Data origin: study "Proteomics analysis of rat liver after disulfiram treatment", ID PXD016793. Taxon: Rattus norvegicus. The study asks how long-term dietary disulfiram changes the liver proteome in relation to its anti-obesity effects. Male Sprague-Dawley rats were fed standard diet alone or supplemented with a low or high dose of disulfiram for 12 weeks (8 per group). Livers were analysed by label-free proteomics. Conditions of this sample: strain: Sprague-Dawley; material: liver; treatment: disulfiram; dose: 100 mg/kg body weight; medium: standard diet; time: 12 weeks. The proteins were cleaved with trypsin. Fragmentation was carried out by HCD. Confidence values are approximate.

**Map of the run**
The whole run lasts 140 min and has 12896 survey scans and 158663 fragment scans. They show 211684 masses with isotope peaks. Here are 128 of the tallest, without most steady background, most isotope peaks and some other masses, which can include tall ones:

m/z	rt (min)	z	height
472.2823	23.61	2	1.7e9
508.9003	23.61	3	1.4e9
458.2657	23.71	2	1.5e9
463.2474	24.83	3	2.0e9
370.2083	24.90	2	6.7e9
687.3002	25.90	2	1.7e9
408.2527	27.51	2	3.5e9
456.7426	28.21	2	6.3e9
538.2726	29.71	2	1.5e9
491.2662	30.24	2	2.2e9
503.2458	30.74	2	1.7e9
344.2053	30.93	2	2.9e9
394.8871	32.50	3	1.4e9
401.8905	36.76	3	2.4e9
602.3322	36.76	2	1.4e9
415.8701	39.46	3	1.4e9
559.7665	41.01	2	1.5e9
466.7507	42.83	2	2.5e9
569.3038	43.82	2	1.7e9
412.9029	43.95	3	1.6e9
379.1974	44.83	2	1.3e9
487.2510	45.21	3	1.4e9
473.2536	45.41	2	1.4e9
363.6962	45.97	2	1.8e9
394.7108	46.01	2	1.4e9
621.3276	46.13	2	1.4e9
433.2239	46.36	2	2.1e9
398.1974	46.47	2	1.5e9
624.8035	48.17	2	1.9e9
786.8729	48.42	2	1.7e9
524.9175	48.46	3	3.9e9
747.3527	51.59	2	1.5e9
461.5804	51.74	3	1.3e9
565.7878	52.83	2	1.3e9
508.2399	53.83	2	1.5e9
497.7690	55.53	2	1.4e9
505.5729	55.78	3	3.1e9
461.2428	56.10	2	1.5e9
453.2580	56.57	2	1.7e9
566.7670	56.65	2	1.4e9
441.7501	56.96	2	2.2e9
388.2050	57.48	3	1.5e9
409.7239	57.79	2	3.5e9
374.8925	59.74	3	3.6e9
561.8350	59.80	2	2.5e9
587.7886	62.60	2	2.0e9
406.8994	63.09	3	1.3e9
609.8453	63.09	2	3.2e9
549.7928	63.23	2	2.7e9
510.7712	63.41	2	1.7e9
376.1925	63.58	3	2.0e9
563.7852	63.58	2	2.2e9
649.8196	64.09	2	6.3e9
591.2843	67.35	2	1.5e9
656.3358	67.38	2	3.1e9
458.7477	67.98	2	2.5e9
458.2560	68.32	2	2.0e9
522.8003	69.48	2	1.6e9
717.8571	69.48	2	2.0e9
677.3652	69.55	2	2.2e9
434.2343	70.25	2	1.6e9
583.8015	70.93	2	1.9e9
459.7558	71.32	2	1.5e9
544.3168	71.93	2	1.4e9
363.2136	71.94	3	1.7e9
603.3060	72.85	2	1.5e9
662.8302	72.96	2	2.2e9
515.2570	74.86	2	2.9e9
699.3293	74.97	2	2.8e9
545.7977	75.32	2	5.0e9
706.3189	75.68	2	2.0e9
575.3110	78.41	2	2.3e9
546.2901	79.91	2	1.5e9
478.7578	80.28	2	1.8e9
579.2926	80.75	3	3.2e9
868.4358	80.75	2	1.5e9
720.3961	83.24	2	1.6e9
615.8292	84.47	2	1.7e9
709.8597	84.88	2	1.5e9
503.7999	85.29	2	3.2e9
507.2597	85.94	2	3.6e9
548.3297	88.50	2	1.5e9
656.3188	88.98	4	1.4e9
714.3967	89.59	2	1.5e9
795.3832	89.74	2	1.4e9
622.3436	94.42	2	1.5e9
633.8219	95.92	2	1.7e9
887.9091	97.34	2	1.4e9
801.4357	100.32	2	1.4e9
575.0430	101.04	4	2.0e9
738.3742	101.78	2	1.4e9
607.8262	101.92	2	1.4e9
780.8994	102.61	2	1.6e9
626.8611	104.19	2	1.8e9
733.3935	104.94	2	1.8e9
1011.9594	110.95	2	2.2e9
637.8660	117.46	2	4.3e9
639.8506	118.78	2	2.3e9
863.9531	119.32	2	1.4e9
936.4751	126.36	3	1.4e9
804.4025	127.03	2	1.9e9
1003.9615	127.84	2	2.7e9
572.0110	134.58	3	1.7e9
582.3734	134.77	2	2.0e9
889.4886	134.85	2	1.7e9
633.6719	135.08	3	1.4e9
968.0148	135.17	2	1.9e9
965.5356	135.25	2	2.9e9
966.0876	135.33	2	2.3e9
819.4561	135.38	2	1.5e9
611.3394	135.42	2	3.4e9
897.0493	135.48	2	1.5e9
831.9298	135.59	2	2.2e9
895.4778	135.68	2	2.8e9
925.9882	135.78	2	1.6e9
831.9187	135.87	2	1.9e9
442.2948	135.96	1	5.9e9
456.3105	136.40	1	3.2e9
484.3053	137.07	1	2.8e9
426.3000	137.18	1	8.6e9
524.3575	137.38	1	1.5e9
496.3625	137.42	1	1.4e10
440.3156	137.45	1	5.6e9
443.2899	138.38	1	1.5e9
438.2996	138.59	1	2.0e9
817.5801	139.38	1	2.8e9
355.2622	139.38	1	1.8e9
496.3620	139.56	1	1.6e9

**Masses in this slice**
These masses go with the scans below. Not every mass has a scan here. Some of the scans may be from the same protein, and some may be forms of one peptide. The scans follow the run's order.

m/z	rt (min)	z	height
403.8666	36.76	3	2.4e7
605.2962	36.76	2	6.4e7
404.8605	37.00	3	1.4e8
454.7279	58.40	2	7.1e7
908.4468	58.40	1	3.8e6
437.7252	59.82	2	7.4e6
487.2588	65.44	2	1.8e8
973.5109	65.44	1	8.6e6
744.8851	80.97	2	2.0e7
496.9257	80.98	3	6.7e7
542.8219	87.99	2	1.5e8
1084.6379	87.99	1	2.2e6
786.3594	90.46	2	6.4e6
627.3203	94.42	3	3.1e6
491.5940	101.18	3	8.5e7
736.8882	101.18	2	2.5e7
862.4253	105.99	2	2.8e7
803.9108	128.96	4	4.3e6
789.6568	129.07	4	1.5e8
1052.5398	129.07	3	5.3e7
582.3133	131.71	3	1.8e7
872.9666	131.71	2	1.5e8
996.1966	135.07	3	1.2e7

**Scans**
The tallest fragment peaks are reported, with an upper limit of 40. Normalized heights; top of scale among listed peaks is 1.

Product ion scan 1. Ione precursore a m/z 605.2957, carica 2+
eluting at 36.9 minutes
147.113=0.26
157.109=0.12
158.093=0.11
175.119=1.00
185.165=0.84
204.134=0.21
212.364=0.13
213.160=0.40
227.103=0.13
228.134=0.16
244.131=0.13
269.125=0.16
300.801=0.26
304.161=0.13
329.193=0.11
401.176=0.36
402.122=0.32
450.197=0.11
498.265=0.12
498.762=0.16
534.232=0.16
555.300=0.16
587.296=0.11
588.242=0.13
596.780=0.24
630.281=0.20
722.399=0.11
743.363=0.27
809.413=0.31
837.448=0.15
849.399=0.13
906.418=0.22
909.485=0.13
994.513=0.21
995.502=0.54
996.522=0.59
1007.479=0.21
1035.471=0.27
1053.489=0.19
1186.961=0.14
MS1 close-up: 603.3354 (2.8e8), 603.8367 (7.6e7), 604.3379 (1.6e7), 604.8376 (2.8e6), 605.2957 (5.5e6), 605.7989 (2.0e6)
Annotation:
mz,ion
175.119,y1
304.161,y2
809.413,y7
1053.489,y9
401.176,b3
630.281,b6
743.363,b7
906.418,b8
1035.471,b9
157.109,y1-H2O
158.093,y1-NH3
450.197,y3-NH3
269.125,b2-NH3
1007.479,a9
596.780,prec-NH3 2+
Putative IDs:
  REDSAALYER	very high, 99%
Source protein: Dimethylglycine dehydrogenase, mitochondrial (Dmgdh, Q63342)

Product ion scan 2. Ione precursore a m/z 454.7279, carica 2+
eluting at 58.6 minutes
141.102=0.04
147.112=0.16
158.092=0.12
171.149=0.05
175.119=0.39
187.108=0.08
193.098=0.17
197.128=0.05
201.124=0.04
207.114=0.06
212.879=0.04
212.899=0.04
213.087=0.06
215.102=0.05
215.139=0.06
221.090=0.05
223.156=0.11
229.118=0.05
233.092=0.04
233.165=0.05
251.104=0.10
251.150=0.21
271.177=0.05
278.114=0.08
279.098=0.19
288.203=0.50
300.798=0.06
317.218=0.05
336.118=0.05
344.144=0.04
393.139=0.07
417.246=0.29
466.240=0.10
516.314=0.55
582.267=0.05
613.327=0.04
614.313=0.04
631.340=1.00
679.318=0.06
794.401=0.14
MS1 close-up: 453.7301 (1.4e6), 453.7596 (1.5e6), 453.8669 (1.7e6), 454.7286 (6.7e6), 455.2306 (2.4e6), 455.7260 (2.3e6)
Annotation:
mz,ion
175.119,y1
288.203,y2
417.246,y3
516.314,y4
631.340,y5
794.401,y6
278.114,b3
393.139,b4
158.092,y1-NH3
271.177,y2-NH3
613.327,y5-H2O
614.313,y5-NH3
187.108,int(DV-CO)
193.098,int(GY-CO)
201.124,int(VE-CO)
215.102,int(DV)
221.090,int(GY)
229.118,int(VE)
251.104,int(YD-CO)
279.098,int(YD)
336.118,int(GYD)
344.144,int(DVE)
Putative IDs:
  GGYDVEIR	very high, 99%
Source protein: Dimethylglycine dehydrogenase, mitochondrial (Dmgdh, Q63342)

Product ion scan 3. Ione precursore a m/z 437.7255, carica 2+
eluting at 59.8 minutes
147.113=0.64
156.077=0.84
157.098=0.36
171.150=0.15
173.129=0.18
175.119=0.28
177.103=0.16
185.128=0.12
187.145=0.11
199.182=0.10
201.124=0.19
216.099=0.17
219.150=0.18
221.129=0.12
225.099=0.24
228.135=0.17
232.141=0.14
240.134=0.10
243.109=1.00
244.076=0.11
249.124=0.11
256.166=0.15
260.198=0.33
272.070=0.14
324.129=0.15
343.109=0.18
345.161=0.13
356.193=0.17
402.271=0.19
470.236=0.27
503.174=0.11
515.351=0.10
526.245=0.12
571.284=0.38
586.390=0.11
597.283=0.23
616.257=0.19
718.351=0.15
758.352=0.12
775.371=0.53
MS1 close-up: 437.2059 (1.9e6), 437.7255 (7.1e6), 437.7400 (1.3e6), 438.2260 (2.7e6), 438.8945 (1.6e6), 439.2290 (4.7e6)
Annotation:
mz,ion
156.077,y1
243.109,y2
356.193,y3
470.236,y4
571.284,y5
718.351,y6
775.371,y7
157.098,b2
225.099,y2-H2O
758.352,y7-NH3
173.129,int(IS-CO)
201.124,int(IS)
216.099,int(TN)
221.129,int(FT-CO)
228.135,int(NI)
249.124,int(FT)
Putative IDs:
  VGFTNISH	very high, 99%
Source protein: Dimethylglycine dehydrogenase, mitochondrial (Dmgdh, Q63342)

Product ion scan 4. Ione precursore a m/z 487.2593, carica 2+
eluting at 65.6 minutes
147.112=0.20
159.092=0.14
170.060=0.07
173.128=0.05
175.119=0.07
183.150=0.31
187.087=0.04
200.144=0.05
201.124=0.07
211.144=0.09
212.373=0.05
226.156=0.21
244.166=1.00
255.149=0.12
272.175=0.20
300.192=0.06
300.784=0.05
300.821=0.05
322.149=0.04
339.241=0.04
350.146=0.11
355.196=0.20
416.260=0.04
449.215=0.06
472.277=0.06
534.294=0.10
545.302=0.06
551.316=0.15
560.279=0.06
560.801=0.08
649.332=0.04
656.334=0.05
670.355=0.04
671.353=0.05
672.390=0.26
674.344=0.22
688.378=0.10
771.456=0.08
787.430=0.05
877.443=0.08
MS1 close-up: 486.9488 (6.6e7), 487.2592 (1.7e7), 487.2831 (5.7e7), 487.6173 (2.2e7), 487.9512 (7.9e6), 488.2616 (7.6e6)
Annotation:
mz,ion
175.119,y1
416.260,y4
545.302,y5
674.344,y6
787.430,y7
656.334,y6-H2O
272.175,a2
159.092,imm(W)
Putative IDs:
  WIEEAAVR	very high, 99%
Source protein: Dimethylglycine dehydrogenase, mitochondrial (Dmgdh, Q63342)
Probably mixed in: KPLPDHVSIVEPK (3+, m/z 486.95): y1 147.112, b2 226.156, y2 244.166, b3 339.241, y4 472.277, b5 551.316, y6 672.390, b6 688.378, y7 771.456

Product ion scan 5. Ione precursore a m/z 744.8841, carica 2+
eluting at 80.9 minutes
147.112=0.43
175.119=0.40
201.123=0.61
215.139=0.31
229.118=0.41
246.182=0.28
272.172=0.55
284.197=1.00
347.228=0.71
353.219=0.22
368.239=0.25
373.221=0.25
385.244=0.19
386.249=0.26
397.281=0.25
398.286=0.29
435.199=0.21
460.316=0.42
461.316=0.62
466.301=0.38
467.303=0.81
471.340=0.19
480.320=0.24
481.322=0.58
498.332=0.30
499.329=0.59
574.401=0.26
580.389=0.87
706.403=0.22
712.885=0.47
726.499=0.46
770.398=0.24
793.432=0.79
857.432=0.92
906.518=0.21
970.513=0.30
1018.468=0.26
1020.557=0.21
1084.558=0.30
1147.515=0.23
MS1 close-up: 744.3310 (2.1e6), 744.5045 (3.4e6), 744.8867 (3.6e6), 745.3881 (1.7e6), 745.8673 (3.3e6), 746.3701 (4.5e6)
Relative to scan 3, the neutral mass is about 614.32 Da heavier. Moved by the same mass: that scan's y1 to 770.398 (y6 here), y2 to 857.432 (y7 here), y3 to 970.513 (y8 here), y4 to 1084.558 (y9 here).
Annotation:
mz,ion
175.119,y1
272.172,y2
373.221,y3
770.398,y6
857.432,y7
970.513,y8
1084.558,y9
706.403,y6-CH4SO
793.432,y7-CH4SO
906.518,y8-CH4SO
1020.557,y9-CH4SO
712.885,prec-CH4SO 2+
Putative IDs:
  VGFTNISHM(+15.99)LTPR	very high, 99%
Source protein: Dimethylglycine dehydrogenase, mitochondrial (Dmgdh, Q63342)

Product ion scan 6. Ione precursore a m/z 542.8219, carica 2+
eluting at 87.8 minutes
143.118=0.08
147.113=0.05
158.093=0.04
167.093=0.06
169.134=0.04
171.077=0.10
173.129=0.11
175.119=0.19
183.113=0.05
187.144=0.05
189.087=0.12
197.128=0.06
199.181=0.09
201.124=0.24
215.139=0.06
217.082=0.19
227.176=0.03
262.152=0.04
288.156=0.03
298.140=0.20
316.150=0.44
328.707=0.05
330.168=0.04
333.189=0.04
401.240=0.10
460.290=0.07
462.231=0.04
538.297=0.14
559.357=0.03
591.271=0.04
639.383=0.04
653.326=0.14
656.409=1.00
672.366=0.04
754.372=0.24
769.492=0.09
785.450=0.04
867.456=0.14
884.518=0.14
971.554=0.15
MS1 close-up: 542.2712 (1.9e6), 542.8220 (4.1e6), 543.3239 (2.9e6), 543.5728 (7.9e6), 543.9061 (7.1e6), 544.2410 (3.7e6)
Annotation:
mz,ion
175.119,y1
460.290,y4
559.357,y5
656.409,y6
328.707,y6 2+
769.492,y7
884.518,y8
971.554,y9
201.124,b2
316.150,b3
158.093,y1-NH3
639.383,y6-NH3
183.113,b2-H2O
298.140,b3-H2O
173.129,a2
288.156,a3
169.134,int(PV-CO)
197.128,int(PV)
Putative IDs:
  ISDIPVTAIR	very high, 99%
Source protein: Dimethylglycine dehydrogenase, mitochondrial (Dmgdh, Q63342)
Probably mixed in: TDLTDYLSR (2+, m/z 542.27): b2 217.082, y2 262.152, b3 330.168, y4 538.297, y5 653.326, y6 754.372, y7 867.456

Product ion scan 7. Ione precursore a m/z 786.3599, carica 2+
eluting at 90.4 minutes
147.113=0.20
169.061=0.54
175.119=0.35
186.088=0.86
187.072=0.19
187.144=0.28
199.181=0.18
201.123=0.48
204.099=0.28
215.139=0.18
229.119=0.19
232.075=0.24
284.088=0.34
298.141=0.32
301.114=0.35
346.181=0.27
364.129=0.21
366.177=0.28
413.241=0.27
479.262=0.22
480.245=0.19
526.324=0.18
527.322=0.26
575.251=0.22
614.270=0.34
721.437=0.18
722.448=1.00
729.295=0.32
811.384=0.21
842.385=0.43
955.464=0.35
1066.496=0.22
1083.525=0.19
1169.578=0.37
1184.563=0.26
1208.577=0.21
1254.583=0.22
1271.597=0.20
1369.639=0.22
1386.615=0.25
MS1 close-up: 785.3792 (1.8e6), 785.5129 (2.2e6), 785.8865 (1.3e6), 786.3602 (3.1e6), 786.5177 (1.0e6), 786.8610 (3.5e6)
Annotation:
mz,ion
204.099,y2
364.129,y3
614.270,y5
729.295,y6
842.385,y7
955.464,y8
1083.525,y9
1184.563,y10
1271.597,y11
1386.615,y12
186.088,b2
301.114,b3
1208.577,b11
187.072,y2-NH3
1066.496,y9-NH3
1254.583,y11-NH3
169.061,b2-NH3
284.088,b3-NH3
201.123,int(LD-CO)
229.119,int(LD)
232.075,int(C(+57.02)A)
366.177,int(LDH)
479.262,int(LLDH)
Putative IDs:
  GQDSTQLLDHLC(+57.02)AN	very high, 99%
Source protein: Dimethylglycine dehydrogenase, mitochondrial (Dmgdh, Q63342)

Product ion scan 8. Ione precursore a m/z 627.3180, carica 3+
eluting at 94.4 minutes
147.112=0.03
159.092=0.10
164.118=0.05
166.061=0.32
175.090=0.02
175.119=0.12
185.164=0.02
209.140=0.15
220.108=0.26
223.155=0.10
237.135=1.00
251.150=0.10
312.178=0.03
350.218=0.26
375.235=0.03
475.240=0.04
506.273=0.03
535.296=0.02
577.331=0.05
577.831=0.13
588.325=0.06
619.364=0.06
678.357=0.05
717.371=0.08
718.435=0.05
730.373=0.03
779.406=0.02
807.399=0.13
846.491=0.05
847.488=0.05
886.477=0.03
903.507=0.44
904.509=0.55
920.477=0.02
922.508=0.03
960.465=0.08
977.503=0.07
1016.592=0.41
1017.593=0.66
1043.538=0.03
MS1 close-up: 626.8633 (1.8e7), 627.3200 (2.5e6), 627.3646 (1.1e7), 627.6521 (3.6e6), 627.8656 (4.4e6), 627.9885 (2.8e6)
Annotation:
mz,ion
175.119,y1
312.178,y2
475.240,y3
588.325,y4
717.371,y5
960.465,y7
678.357,b6
807.399,b7
920.477,b8
977.503,b9
779.406,a7
159.092,imm(W)
Putative IDs:
  RISYTGELGWELYHR	high, 90%
Source protein: Dimethylglycine dehydrogenase, mitochondrial (Dmgdh, Q63342)

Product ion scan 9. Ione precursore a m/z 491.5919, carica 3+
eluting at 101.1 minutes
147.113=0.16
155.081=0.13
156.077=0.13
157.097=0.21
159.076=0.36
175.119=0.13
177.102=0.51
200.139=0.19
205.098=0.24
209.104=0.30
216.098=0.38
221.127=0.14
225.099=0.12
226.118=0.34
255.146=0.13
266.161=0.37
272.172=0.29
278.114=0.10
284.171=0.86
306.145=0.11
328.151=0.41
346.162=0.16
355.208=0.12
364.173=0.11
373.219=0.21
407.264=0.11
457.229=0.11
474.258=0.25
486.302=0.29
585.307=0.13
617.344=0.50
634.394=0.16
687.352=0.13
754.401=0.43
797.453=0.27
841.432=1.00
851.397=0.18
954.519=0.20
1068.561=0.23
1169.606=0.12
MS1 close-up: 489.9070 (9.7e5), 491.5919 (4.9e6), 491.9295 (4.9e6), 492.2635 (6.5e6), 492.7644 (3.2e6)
Compared with scan 5, this peptide measures about 16.00 Da lighter. Recurring here: that scan's y1, y2 and y3. Shifted by that mass: scan 5's y6 to 754.401, y7 to 841.432, y8 to 954.519, y9 to 1068.561.
Annotation:
mz,ion
175.119,y1
272.172,y2
373.219,y3
486.302,y4
617.344,y5
754.401,y6
841.432,y7
954.519,y8
1068.561,y9
1169.606,y10
585.307,y10 2+
687.352,y12 2+
157.097,b2
255.146,y2-NH3
355.208,y3-H2O
306.145,int(GFT)
Putative IDs:
  VGFTNISHMLTPR	high, 90%
Source protein: Dimethylglycine dehydrogenase, mitochondrial (Dmgdh, Q63342)

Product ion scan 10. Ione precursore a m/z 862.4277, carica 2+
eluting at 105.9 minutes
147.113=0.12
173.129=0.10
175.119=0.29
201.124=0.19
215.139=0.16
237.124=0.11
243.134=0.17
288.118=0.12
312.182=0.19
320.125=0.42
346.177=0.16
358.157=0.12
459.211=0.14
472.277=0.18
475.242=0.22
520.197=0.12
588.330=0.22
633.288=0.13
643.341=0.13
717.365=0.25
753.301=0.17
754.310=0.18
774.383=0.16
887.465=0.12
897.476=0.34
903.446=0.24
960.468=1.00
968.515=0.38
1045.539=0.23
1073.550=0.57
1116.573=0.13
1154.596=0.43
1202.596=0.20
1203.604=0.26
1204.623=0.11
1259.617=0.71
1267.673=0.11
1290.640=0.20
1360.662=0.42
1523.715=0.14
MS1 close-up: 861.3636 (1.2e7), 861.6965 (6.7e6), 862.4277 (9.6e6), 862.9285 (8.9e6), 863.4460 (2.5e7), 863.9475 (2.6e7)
Against scan 8, this peptide measures about 156.09 Da lighter. The peaks in common include scan 8's y1, y2, y3, y4, y5 and y7.
Annotation:
mz,ion
175.119,y1
312.182,y2
475.242,y3
588.330,y4
717.365,y5
903.446,y6
960.468,y7
1073.550,y8
1202.596,y9
1259.617,y10
1360.662,y11
1523.715,y12
201.124,b2
346.177,b3-H2O
633.288,b6-H2O
173.129,a2
215.139,int(EL-CO)
243.134,int(EL)
288.118,int(TGE)
1203.604,y9 13C
Putative IDs:
  ISYTGELGWELYHR	very high, 99%
Source protein: Dimethylglycine dehydrogenase, mitochondrial (Dmgdh, Q63342)

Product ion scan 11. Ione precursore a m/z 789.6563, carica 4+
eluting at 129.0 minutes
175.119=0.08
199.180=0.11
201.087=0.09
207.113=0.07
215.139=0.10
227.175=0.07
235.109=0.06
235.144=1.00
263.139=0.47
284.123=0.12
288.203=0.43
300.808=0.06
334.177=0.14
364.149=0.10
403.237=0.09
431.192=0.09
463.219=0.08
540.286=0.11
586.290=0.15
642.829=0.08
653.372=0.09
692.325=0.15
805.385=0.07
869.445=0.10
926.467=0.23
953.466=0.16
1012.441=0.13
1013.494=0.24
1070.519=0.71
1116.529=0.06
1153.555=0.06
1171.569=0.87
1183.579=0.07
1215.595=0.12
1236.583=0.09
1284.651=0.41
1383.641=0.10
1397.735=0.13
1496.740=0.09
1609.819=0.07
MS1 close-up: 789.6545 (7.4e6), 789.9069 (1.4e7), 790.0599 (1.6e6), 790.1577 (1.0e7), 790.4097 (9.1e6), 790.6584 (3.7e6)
Annotation:
mz,ion
175.119,y1
288.203,y2
540.286,y4
653.372,y5
869.445,y7
926.467,y8
1013.494,y9
1070.519,y10
1171.569,y11
586.290,y11 2+
1284.651,y12
642.829,y12 2+
1397.735,y13
263.139,b2
334.177,b3
463.219,b4
1215.595,b11
1153.555,y11-H2O
235.144,a2
199.180,int(LL-CO)
201.087,int(AE)
207.113,int(YA-CO)
215.139,int(LT)
227.175,int(LL)
235.109,int(YA)
284.123,int(PGE)
364.149,int(YAE)
431.192,int(PGEF)
Putative IDs:
  VYAELTVSHQSPGEFLLITGSGSELHDLR	very high, 99%
Source protein: Dimethylglycine dehydrogenase, mitochondrial (Dmgdh, Q63342)

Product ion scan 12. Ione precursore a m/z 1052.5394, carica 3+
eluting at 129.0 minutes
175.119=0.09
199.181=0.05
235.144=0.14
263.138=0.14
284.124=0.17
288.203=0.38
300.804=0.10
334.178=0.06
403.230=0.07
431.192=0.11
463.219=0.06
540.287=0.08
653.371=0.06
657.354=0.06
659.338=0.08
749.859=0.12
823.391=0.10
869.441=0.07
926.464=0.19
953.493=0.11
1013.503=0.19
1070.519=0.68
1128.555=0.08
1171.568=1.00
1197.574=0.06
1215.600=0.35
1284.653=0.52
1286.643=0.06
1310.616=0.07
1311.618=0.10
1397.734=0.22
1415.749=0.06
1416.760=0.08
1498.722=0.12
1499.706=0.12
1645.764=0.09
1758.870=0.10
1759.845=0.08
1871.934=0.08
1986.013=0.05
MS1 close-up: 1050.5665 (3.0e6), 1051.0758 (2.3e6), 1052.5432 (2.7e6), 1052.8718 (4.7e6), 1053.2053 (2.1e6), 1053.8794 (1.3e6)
The same neutral mass as scan 11, at another charge and at about the same time. Recurring here: scan 11's y5, y7, y8, y9, y10, y11, y12 and y13.
Annotation:
mz,ion
175.119,y1
288.203,y2
403.230,y3
540.287,y4
653.371,y5
869.441,y7
926.464,y8
1013.503,y9
1070.519,y10
1171.568,y11
1284.653,y12
1397.734,y13
263.138,b2
334.178,b3
463.219,b4
1128.555,b10
1215.600,b11
1498.722,b14
749.859,b14 2+
1645.764,b15
823.391,b15 2+
1758.870,b16
1871.934,b17
659.338,b6-H2O
1197.574,b11-H2O
235.144,a2
284.124,int(PGE)
431.192,int(PGEF)
Putative IDs:
  VYAELTVSHQSPGEFLLITGSGSELHDLR	very high, 99%
Source protein: Dimethylglycine dehydrogenase, mitochondrial (Dmgdh, Q63342)

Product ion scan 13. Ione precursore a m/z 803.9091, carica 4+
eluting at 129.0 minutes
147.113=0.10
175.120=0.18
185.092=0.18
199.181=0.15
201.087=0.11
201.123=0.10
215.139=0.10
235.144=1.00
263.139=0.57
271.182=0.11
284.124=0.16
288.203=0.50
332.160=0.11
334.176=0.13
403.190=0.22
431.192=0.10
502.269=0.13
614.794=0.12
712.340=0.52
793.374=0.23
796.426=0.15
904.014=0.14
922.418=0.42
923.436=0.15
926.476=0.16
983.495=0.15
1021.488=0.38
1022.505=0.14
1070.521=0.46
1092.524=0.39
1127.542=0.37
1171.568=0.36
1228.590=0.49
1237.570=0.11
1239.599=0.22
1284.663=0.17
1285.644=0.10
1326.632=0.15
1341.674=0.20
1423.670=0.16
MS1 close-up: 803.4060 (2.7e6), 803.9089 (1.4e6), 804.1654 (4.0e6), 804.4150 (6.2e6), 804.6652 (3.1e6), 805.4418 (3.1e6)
Annotation:
mz,ion
175.120,y1
288.203,y2
926.476,y7
983.495,y8
1070.521,y9
1127.542,y10
1228.590,y11
614.794,y11 2+
1341.674,y12
263.139,b2
334.176,b3
235.144,a2
185.092,int(SP)
201.087,int(AE)
201.123,int(TV)
215.139,int(LT)
284.124,int(PGE)
431.192,int(PGEF)
Putative IDs:
  VYAELTVSHQSPGEFLLITGSGSELH(+57.02)DLR	very low, 35%
Source protein: Dimethylglycine dehydrogenase, mitochondrial (Dmgdh, Q63342), if the peptide is right

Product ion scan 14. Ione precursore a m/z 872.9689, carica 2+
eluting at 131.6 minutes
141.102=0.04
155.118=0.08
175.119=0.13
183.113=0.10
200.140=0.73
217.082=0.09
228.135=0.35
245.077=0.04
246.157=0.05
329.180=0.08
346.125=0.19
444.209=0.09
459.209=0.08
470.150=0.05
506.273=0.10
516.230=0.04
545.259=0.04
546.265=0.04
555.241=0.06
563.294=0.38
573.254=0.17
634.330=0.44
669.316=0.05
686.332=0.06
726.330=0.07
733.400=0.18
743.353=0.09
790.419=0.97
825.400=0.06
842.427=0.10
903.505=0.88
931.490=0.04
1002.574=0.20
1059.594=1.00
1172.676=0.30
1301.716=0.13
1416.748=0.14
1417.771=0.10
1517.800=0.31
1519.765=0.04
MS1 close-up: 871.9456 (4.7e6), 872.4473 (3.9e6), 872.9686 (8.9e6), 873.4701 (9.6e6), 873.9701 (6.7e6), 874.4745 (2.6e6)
Annotation:
mz,ion
175.119,y1
246.157,y2
506.273,y4
563.294,y5
634.330,y6
733.400,y7
790.419,y8
903.505,y9
1002.574,y10
1059.594,y11
1172.676,y12
1301.716,y13
1416.748,y14
1517.800,y15
228.135,b2
329.180,b3
444.209,b4
573.254,b5
686.332,b6
743.353,b7
842.427,b8
546.265,y5-NH3
555.241,b5-H2O
669.316,b6-NH3
726.330,b7-NH3
825.400,b8-NH3
200.140,a2
545.259,a5
217.082,int(TD)
245.077,int(DE)
346.125,int(TDE)
459.209,int(ITDE)
Putative IDs:
  NITDELGVLGVAGPYAR	very high, 99%
Source protein: Dimethylglycine dehydrogenase, mitochondrial (Dmgdh, Q63342)

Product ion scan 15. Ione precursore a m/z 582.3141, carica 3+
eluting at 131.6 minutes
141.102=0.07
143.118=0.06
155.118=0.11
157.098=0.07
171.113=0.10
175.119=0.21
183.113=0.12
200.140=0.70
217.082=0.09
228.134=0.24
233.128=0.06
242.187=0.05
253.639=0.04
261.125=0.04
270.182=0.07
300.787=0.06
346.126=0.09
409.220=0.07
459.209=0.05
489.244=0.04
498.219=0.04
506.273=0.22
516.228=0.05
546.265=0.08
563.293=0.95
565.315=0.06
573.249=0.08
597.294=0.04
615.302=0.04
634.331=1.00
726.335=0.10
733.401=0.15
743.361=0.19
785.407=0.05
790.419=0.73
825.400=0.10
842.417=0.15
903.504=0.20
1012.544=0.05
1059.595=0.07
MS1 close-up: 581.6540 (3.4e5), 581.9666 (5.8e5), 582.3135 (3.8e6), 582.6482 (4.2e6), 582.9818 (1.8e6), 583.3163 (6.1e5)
The same neutral mass as scan 14, at another charge and at about the same time. The peaks in common include scan 14's y1, y4, y5, y6, y7, y8, y9 and y11.
Annotation:
mz,ion
175.119,y1
409.220,y3
506.273,y4
253.639,y4 2+
563.293,y5
634.331,y6
733.401,y7
790.419,y8
903.504,y9
1059.595,y11
228.134,b2
573.249,b5
743.361,b7
842.417,b8
489.244,y4-NH3
546.265,y5-NH3
726.335,b7-NH3
825.400,b8-NH3
200.140,a2
143.118,int(LG-CO)
157.098,int(GV)
171.113,int(LG)
217.082,int(TD)
233.128,int(PY-CO)
261.125,int(PY)
270.182,int(LGV)
346.126,int(TDE)
459.209,int(ITDE)
Putative IDs:
  NITDELGVLGVAGPYAR	very high, 99%
Source protein: Dimethylglycine dehydrogenase, mitochondrial (Dmgdh, Q63342)

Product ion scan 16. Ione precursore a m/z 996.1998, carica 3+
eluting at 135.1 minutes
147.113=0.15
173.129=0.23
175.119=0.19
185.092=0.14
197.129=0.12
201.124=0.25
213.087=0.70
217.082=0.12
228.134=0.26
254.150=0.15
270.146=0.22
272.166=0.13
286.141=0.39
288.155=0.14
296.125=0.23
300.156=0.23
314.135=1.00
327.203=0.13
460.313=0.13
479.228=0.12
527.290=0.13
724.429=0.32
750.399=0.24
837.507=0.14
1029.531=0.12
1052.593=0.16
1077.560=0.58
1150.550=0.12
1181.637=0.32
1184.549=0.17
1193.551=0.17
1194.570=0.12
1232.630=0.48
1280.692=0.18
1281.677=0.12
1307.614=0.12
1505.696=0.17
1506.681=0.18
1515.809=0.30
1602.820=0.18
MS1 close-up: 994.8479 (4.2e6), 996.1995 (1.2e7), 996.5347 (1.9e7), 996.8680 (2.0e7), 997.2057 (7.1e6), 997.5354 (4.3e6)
Annotation:
mz,ion
175.119,y1
750.399,y7
1077.560,y10
1515.809,y14
1602.820,y15
300.156,b3
527.290,b5
Putative IDs:
  ADIINIVNGPITYSPDILPMVGPHQGVR	high, 90%
Source protein: Dimethylglycine dehydrogenase, mitochondrial (Dmgdh, Q63342)

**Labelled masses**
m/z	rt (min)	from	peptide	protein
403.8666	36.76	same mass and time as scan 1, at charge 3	REDSAALYER	Dmgdh
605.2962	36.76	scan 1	REDSAALYER	Dmgdh
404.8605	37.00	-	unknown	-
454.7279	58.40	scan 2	GGYDVEIR	Dmgdh
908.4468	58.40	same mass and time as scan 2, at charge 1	GGYDVEIR	Dmgdh
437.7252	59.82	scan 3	VGFTNISH	Dmgdh
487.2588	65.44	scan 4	WIEEAAVR	Dmgdh
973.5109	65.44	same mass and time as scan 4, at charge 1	WIEEAAVR	Dmgdh
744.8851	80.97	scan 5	VGFTNISHM(+15.99)LTPR	Dmgdh
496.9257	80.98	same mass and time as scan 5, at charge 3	VGFTNISHM(+15.99)LTPR	Dmgdh
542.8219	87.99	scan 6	ISDIPVTAIR	Dmgdh
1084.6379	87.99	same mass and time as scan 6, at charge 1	ISDIPVTAIR	Dmgdh
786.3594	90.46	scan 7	GQDSTQLLDHLC(+57.02)AN	Dmgdh
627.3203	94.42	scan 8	RISYTGELGWELYHR	Dmgdh
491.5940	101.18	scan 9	VGFTNISHMLTPR	Dmgdh
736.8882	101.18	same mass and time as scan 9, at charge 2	VGFTNISHMLTPR	Dmgdh
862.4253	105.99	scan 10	ISYTGELGWELYHR	Dmgdh
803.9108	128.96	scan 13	VYAELTVSHQSPGEFLLITGSGSELH(+57.02)DLR (only a guess)	Dmgdh, if the peptide is right
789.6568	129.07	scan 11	VYAELTVSHQSPGEFLLITGSGSELHDLR	Dmgdh
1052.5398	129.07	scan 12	VYAELTVSHQSPGEFLLITGSGSELHDLR	Dmgdh
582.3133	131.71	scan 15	NITDELGVLGVAGPYAR	Dmgdh
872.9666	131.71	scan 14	NITDELGVLGVAGPYAR	Dmgdh
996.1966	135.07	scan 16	ADIINIVNGPITYSPDILPMVGPHQGVR	Dmgdh

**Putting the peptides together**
- Scans 1, 2, 3, 4, 5, 6, 7, 8, 9, 10, 11, 12, 14, 15 and 16: 12 peptides of Dimethylglycine dehydrogenase, mitochondrial (Dmgdh, Q63342). These scans cover residues 355-382, 537-550, 555-567, 570-631 and 657-690 of its 857 residues. Scan 13 may belong here too.